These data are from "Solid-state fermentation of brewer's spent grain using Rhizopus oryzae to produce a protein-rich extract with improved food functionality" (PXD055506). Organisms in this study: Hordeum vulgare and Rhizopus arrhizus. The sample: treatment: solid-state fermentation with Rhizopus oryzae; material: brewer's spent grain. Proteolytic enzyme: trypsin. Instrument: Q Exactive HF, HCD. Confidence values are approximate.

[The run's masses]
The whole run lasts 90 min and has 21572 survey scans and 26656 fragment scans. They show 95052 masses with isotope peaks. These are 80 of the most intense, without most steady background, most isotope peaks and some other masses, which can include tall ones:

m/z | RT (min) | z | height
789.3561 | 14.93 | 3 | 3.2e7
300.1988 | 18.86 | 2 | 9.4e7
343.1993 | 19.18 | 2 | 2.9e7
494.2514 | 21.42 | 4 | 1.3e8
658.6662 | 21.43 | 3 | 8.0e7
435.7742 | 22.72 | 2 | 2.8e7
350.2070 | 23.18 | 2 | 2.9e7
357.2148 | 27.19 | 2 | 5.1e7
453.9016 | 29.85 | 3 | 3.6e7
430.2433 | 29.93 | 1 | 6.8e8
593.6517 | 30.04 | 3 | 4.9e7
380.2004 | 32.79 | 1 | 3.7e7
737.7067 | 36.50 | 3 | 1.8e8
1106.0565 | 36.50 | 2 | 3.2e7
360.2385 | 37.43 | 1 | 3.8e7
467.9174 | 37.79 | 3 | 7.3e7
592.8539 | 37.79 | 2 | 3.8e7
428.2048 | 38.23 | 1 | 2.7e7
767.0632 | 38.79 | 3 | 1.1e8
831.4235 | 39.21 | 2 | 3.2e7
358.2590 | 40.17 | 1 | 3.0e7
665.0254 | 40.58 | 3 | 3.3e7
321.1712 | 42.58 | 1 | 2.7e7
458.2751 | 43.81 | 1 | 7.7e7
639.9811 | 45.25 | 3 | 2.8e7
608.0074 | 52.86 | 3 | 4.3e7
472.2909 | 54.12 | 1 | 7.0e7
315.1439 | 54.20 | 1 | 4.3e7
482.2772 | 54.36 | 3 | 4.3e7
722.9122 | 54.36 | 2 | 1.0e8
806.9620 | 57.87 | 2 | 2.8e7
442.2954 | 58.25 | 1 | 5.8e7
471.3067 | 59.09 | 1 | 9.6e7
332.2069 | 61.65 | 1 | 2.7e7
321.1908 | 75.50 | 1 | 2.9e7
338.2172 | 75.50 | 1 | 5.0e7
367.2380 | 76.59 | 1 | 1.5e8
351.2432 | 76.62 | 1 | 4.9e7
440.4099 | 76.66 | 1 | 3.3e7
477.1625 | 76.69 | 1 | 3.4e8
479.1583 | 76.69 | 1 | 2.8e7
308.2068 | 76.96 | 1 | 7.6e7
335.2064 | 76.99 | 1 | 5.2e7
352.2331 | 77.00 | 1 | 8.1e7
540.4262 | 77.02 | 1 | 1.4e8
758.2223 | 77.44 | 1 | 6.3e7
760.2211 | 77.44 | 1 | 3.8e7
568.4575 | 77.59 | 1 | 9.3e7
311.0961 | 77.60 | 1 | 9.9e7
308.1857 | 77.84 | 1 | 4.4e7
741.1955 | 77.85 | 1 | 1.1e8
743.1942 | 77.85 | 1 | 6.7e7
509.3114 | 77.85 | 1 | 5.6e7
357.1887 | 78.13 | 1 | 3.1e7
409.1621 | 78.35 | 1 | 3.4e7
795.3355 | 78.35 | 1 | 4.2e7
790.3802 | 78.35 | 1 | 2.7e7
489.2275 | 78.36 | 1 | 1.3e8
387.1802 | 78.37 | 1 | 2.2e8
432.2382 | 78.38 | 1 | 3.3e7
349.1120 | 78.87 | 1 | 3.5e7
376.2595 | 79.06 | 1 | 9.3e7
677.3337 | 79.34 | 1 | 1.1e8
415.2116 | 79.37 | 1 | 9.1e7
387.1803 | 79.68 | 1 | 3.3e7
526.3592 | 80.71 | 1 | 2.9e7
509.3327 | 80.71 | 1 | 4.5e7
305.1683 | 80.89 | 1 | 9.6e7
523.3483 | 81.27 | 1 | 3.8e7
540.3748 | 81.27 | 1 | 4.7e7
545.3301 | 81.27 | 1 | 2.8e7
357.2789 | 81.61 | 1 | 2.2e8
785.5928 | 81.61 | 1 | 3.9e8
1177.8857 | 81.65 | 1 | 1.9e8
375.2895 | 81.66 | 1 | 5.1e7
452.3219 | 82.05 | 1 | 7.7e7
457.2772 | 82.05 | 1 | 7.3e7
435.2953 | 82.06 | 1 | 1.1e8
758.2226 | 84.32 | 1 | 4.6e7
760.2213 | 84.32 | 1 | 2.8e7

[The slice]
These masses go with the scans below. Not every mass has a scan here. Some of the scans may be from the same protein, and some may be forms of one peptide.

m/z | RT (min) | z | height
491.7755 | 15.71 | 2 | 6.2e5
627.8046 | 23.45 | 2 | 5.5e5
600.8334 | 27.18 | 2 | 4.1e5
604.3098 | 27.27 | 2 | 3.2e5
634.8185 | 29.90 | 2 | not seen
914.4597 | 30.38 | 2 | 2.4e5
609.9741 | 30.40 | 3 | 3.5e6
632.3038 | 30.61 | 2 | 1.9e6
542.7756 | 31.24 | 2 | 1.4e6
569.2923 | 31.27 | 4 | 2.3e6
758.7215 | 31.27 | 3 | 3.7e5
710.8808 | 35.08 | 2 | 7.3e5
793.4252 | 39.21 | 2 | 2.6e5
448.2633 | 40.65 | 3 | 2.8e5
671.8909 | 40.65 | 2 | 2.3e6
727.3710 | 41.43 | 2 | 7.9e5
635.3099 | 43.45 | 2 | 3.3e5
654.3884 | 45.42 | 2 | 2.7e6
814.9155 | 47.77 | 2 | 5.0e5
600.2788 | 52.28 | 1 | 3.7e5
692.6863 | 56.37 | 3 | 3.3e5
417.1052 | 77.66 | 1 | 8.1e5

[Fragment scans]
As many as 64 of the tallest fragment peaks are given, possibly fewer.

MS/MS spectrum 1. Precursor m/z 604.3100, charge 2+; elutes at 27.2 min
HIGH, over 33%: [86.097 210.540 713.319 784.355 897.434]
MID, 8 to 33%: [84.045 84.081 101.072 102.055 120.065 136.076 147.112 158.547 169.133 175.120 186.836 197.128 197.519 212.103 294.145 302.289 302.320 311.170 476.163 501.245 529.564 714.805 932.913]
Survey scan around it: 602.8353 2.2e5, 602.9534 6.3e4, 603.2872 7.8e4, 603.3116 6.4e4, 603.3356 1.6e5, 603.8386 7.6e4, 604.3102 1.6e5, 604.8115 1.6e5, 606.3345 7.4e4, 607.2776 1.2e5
Candidate: NPVIAPDYYR
Reliability: near certain, 99%
From: NodB homology domain-containing protein (G6F51_004391, A0A9P6YFQ6)
What each peak is:
86.097	L/I immonium
136.076	Y immonium
169.133	PV-CO internal
175.120	y1
197.128	PV internal
212.103	b2
294.145	b3-NH3
311.170	b3
501.245	y3
713.319	y5
784.355	y6
897.434	y7

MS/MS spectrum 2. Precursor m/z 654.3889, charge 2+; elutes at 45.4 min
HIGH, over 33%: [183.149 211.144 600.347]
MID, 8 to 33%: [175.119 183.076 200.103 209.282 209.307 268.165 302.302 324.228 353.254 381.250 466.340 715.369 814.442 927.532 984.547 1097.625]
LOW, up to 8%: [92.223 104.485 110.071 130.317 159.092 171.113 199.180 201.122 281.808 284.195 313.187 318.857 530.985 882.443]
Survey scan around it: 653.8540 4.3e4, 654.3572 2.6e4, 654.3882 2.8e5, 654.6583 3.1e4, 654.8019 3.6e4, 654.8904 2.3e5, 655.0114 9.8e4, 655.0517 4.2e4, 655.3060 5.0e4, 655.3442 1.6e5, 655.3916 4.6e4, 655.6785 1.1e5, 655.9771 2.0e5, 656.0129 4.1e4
Candidate: PLLGIVDPLNTR
Reliability: near certain, 99%
From: hydroxyacid-oxoacid transhydrogenase (G6F64_006123, A0A9P7BRV7)
What each peak is:
171.113	LG internal
175.119	y1
183.149	a2
211.144	b2
284.195	LLG internal
324.228	b3
353.254	a4
381.250	b4
600.347	y5
715.369	y6
814.442	y7
927.532	y8
984.547	y9
1097.625	y10

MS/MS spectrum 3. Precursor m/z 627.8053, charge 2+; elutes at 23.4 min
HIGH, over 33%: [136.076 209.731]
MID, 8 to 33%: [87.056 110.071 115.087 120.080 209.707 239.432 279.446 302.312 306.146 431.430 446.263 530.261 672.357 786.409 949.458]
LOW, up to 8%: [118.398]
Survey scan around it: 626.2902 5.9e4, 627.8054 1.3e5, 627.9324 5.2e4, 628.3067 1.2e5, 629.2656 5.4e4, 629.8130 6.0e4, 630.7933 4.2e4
Candidate: AAYYNPELADK
Reliability: very likely, 90%
From: STI1 domain-containing protein (G6F64_005514, A0A9P6XAZ8)
What each peak is:
87.056	N immonium
115.087	a2
136.076	Y immonium
306.146	b3
446.263	y4
672.357	y6
786.409	y7
949.458	y8

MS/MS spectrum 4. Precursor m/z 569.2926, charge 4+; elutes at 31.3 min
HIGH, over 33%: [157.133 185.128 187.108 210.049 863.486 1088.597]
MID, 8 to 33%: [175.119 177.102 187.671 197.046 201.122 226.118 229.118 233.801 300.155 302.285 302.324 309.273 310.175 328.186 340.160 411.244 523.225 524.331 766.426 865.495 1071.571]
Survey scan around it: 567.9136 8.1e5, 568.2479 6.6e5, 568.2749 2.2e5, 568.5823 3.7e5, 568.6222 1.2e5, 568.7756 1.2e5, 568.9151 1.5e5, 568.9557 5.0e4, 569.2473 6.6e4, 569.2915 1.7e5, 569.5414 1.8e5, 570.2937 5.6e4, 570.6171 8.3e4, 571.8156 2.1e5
Candidate: LALDVFNEHM(+15.99)PQPNQIHVR
Reliability: very likely, 90%
From: Malate synthase (G6F51_001761, A0A9P6YLF1)
What each peak is:
157.133	a2
175.119	y1
185.128	b2
201.122	LD-CO internal
226.118	PQ internal
229.118	LD internal
300.155	ALD internal
328.186	LDV internal
340.160	QPN internal
411.244	y3
524.331	y4
766.426	y6
863.486	y7
1071.571	y9-NH3
1088.597	y9

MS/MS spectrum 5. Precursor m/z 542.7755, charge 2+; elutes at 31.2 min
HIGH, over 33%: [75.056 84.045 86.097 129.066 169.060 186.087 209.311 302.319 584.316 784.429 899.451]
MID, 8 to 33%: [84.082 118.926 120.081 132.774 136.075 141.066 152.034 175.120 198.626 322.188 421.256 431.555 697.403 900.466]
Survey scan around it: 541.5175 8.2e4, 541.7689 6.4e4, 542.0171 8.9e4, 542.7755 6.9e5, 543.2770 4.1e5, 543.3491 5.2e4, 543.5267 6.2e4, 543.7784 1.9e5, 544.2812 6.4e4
Candidate: GQDSIYVFR
Reliability: near certain, 99%
From: Aminopeptidase (G6F51_002726, A0A9P6YJD6)
What each peak is:
84.045	Q-NH3 immonium
86.097	L/I immonium
120.081	F immonium
136.075	Y immonium
169.060	b2-NH3
175.120	y1
186.087	b2
322.188	y2
421.256	y3
584.316	y4
697.403	y5
784.429	y6
899.451	y7

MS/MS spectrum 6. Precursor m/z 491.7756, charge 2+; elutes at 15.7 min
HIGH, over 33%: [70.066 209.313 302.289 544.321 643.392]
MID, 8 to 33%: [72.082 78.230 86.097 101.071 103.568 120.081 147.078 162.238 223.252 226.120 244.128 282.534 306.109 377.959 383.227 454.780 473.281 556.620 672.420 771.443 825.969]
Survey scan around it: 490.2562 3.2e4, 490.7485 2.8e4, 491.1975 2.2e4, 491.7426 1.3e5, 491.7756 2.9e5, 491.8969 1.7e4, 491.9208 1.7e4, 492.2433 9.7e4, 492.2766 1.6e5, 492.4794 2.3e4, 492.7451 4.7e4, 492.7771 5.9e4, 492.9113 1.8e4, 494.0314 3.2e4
Candidate: NPQVAANIR
Reliability: near certain, 99%
From: STI1 domain-containing protein (G6F64_005514, A0A9P6XAZ8)
What each peak is:
70.066	P immonium
72.082	V immonium
86.097	L/I immonium
101.071	Q immonium
473.281	y4
544.321	y5
643.392	y6
771.443	y7

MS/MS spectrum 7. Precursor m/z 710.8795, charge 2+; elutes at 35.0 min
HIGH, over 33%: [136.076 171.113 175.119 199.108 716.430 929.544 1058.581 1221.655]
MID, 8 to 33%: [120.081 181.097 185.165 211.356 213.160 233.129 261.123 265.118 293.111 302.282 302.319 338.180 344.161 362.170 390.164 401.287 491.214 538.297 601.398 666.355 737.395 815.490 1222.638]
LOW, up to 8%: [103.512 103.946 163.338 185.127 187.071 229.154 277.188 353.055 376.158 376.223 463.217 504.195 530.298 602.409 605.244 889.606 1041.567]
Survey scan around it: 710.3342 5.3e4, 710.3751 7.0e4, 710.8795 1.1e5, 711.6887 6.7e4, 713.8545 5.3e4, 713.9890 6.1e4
Candidate: TPYENVDTVLIR selected as M+1
Reliability: near certain, 99%
From: Isocitrate dehydrogenase [NAD] subunit 2, mitochondrial (G6F51_007498, A0A9P6XHG1)
What each peak is:
136.076	Y immonium
171.113	a2
175.119	y1
181.097	b2-H2O
185.165	VL-CO internal
199.108	b2
213.160	VL internal
233.129	PY-CO internal
261.123	PY internal
265.118	YE-CO internal
293.111	YE internal
344.161	b3-H2O
362.170	b3
390.164	PYE internal
401.287	y3
463.217	a4
491.214	b4
601.398	y5
716.430	y6
815.490	y7
929.544	y8
1041.567	y9-NH3
1058.581	y9
1221.655	y10

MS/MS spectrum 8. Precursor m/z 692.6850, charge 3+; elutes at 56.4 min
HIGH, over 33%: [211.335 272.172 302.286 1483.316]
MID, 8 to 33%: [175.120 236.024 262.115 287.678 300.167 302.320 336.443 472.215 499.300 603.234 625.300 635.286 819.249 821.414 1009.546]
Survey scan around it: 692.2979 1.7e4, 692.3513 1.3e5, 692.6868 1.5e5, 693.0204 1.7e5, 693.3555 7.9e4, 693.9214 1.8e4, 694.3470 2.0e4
Candidate: LWNDIFNVAQDM(+15.99)INIPR selected as M+1
Reliability: likely, 80%
From: Malate synthase (G6F51_001761, A0A9P6YLF1), if the peptide is right
What each peak is:
175.120	y1
272.172	y2
300.167	b2
499.300	y4
625.300	b5-NH3
1009.546	y9-CH4SO

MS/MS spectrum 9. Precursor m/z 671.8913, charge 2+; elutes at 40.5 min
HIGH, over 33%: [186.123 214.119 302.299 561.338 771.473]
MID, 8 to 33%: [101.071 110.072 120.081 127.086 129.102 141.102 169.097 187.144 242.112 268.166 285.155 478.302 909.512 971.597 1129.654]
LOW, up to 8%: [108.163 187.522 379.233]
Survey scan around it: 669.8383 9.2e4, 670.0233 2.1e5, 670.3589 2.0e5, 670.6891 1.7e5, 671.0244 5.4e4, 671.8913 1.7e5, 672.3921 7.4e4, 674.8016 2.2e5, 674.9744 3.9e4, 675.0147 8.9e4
Candidate: NVASTVPLPAVFK
Reliability: very likely, 90%
From: Large ribosomal subunit protein uL4 C-terminal domain-containing protein (G6F64_007522, A0A9P6X6R0)
What each peak is:
120.081	F immonium
129.102	y1-H2O
141.102	PA-CO internal
169.097	PA internal
186.123	a2
214.119	b2
268.166	PAV internal
285.155	b3
379.233	PLPA internal
478.302	PLPAV internal
561.338	y5
771.473	y7
971.597	y9
1129.654	y11

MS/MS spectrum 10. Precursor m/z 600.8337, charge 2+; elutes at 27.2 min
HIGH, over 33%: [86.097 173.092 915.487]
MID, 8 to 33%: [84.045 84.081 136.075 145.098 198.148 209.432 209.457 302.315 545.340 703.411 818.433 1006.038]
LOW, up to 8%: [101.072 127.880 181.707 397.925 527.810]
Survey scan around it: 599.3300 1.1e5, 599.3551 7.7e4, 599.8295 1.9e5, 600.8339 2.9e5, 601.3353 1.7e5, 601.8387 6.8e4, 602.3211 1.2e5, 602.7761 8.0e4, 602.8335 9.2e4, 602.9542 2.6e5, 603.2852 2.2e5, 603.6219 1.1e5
Candidate: TAIPDSAIASVR
Reliability: very likely, 90%
From: Isocitrate dehydrogenase [NAD] subunit 2, mitochondrial (G6F51_007498, A0A9P6XHG1)
What each peak is:
86.097	L/I immonium
145.098	a2
173.092	b2
545.340	y5
703.411	y7
818.433	y8
915.487	y9

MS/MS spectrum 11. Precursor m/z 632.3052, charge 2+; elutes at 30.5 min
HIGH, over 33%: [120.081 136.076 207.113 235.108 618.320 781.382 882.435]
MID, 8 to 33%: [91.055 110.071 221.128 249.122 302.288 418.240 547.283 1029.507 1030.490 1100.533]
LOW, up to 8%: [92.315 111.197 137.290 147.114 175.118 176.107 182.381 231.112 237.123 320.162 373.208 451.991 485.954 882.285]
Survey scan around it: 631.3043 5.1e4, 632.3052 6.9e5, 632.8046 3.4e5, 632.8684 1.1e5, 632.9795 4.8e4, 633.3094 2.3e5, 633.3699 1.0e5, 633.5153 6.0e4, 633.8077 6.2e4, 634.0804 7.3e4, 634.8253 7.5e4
Candidate: YAFTYAESVGR
Reliability: near certain, 99%
From: Isocitrate dehydrogenase [NAD] subunit 2, mitochondrial (G6F51_007498, A0A9P6XHG1)
What each peak is:
120.081	F immonium
136.076	Y immonium
175.118	y1
207.113	a2
221.128	FT-CO internal
231.112	FT-H2O internal
235.108	b2
249.122	FT internal
320.162	AFT internal
418.240	y4
547.283	y5
618.320	y6
781.382	y7
882.435	y8
1029.507	y9
1100.533	y10

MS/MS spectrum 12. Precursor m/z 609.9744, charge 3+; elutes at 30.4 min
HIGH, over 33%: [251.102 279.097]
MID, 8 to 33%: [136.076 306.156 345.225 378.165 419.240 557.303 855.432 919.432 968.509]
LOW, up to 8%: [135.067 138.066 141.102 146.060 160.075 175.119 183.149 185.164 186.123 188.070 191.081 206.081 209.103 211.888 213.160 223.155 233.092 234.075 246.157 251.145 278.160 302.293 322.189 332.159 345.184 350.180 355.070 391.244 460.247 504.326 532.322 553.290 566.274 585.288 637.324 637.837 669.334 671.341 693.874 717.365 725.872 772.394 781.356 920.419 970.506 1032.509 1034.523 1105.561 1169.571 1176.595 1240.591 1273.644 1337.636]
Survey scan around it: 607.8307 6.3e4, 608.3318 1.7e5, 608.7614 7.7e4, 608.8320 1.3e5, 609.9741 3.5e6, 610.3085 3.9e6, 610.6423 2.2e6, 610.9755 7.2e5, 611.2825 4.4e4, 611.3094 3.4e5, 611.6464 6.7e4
Candidate: DYVLPAHIM(+15.99)TNPDVAR
Reliability: near certain, 99%
From: Large ribosomal subunit protein uL4 C-terminal domain-containing protein (G6F64_007522, A0A9P6X6R0)
What each peak is:
136.076	Y immonium
175.119	y1
185.164	VL-CO internal
209.103	AH internal
213.160	VL internal
246.157	y2
251.102	a2
279.097	b2
306.156	PAH internal
322.189	AHI internal
345.225	y3
378.165	b3
419.240	LPAH internal
460.247	y4
553.290	y10-CH4SO(2+)
557.303	y5
566.274	PAHIM(+15.99) internal
585.288	y10(2+)
669.334	y12(2+)
671.341	y6
693.874	y13-CH4SO(2+)
717.365	y13-NH3(2+)
725.872	y13(2+)
772.394	y7
855.432	y8-CH4SO
919.432	y8
968.509	y9-CH4SO
1032.509	y9
1169.571	y10
1240.591	y11

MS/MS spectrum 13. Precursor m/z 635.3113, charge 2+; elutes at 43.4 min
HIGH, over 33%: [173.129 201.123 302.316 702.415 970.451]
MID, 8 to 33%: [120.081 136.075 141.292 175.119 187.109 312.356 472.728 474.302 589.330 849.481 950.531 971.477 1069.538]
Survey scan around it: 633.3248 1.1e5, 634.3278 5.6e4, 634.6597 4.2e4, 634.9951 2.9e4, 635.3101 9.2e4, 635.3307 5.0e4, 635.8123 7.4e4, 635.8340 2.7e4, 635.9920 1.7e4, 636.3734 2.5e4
Candidate: DGM(+15.99)TFLDLSVR
Reliability: near certain, 99%
From: UTP--glucose-1-phosphate uridylyltransferase (G6F51_000120, A0A9P6YQ69)
What each peak is:
120.081	F immonium
175.119	y1
474.302	y4
589.330	y5
702.415	y6
849.481	y7
950.531	y8

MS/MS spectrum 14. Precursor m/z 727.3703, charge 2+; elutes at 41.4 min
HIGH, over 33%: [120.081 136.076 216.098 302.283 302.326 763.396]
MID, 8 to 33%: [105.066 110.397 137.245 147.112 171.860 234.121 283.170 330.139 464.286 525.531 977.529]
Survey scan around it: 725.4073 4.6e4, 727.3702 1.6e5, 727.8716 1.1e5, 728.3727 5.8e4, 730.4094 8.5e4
Candidate: SQNFTIPSDGLFK
Reliability: near certain, 99%
From: Aminopeptidase (G6F51_002726, A0A9P6YJD6)
What each peak is:
120.081	F immonium
147.112	y1
216.098	b2
330.139	b3
464.286	y4
763.396	y7
977.529	y9

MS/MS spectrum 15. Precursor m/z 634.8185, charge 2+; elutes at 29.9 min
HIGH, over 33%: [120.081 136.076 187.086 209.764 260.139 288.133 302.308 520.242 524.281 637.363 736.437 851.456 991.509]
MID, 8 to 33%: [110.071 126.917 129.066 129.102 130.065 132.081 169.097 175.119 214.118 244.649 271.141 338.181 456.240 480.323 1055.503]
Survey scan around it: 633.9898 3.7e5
Candidate: VNGM(+15.99)DVLSVYR
Reliability: near certain, 99%
From: Pyruvate dehydrogenase E1 component subunit alpha (G6F51_009256, A0A9P6Y4L0)
What each peak is:
136.076	Y immonium
175.119	y1
214.118	b2
271.141	b3
338.181	y2
524.281	y4
637.363	y5
736.437	y6
851.456	y7
1055.503	y9

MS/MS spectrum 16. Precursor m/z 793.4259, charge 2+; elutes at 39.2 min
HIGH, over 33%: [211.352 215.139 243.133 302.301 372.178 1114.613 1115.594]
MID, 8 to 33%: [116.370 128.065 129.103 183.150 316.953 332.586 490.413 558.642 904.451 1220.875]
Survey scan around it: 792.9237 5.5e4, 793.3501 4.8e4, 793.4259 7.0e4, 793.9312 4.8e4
Candidate: IEEVPLVVDDSIEK selected as M+1
Reliability: very likely, 85%
From: Large ribosomal subunit protein uL4 C-terminal domain-containing protein (G6F64_007522, A0A9P6X6R0)
What each peak is:
129.103	y1-H2O
215.139	a2
243.133	b2
372.178	b3
904.451	y8
1114.613	y10

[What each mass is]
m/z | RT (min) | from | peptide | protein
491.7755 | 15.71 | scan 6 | NPQVAANIR | STI1 domain-containing protein (A0A9P6XAZ8)
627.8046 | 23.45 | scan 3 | AAYYNPELADK | STI1 domain-containing protein (A0A9P6XAZ8)
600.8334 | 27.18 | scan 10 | TAIPDSAIASVR | Isocitrate dehydrogenase [NAD] subunit 2, mitochondrial (A0A9P6XHG1)
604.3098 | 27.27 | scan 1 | NPVIAPDYYR | NodB homology domain-containing protein (A0A9P6YFQ6)
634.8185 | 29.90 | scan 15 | VNGM(+15.99)DVLSVYR | Pyruvate dehydrogenase E1 component subunit alpha (A0A9P6Y4L0)
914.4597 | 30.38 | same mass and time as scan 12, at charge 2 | DYVLPAHIM(+15.99)TNPDVAR | Large ribosomal subunit protein uL4 C-terminal domain-containing protein (A0A9P6X6R0)
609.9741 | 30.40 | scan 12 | DYVLPAHIM(+15.99)TNPDVAR | Large ribosomal subunit protein uL4 C-terminal domain-containing protein (A0A9P6X6R0)
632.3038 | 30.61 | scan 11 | YAFTYAESVGR | Isocitrate dehydrogenase [NAD] subunit 2, mitochondrial (A0A9P6XHG1)
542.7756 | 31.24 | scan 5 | GQDSIYVFR | Aminopeptidase (A0A9P6YJD6)
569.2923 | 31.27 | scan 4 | LALDVFNEHM(+15.99)PQPNQIHVR | Malate synthase (A0A9P6YLF1)
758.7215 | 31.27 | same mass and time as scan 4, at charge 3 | LALDVFNEHM(+15.99)PQPNQIHVR | Malate synthase (A0A9P6YLF1)
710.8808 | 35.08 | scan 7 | TPYENVDTVLIR selected as M+1 | Isocitrate dehydrogenase [NAD] subunit 2, mitochondrial (A0A9P6XHG1)
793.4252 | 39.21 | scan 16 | IEEVPLVVDDSIEK selected as M+1 | Large ribosomal subunit protein uL4 C-terminal domain-containing protein (A0A9P6X6R0)
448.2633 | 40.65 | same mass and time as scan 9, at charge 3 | NVASTVPLPAVFK | Large ribosomal subunit protein uL4 C-terminal domain-containing protein (A0A9P6X6R0)
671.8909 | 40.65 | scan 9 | NVASTVPLPAVFK | Large ribosomal subunit protein uL4 C-terminal domain-containing protein (A0A9P6X6R0)
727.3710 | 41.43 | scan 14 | SQNFTIPSDGLFK | Aminopeptidase (A0A9P6YJD6)
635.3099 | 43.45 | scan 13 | DGM(+15.99)TFLDLSVR | UTP--glucose-1-phosphate uridylyltransferase (A0A9P6YQ69)
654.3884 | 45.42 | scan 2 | PLLGIVDPLNTR | hydroxyacid-oxoacid transhydrogenase (A0A9P7BRV7)
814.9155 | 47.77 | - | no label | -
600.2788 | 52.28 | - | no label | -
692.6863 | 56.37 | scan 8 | LWNDIFNVAQDM(+15.99)INIPR selected as M+1 (uncertain) | Malate synthase (A0A9P6YLF1), if the peptide is right
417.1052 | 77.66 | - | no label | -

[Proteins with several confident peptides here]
- Scans 3 and 6: 2 peptides of STI1 domain-containing protein (G6F64_005514, A0A9P6XAZ8). These scans cover residues 136-146 and 314-322 of its 333 residues.
- Scans 5 and 14: 2 peptides of Aminopeptidase (G6F51_002726, A0A9P6YJD6). These scans cover residues 575-587 and 827-835 of its 938 residues.
- Scans 7, 10 and 11: 3 peptides of Isocitrate dehydrogenase [NAD] subunit 2, mitochondrial (G6F51_007498, A0A9P6XHG1). These scans cover residues 93-104, 150-161 and 197-207 of its 381 residues.
- Scans 9, 12 and 16: 3 peptides of Large ribosomal subunit protein uL4 C-terminal domain-containing protein (G6F64_007522, A0A9P6X6R0). These scans cover residues 20-32, 150-163 and 279-294 of its 380 residues.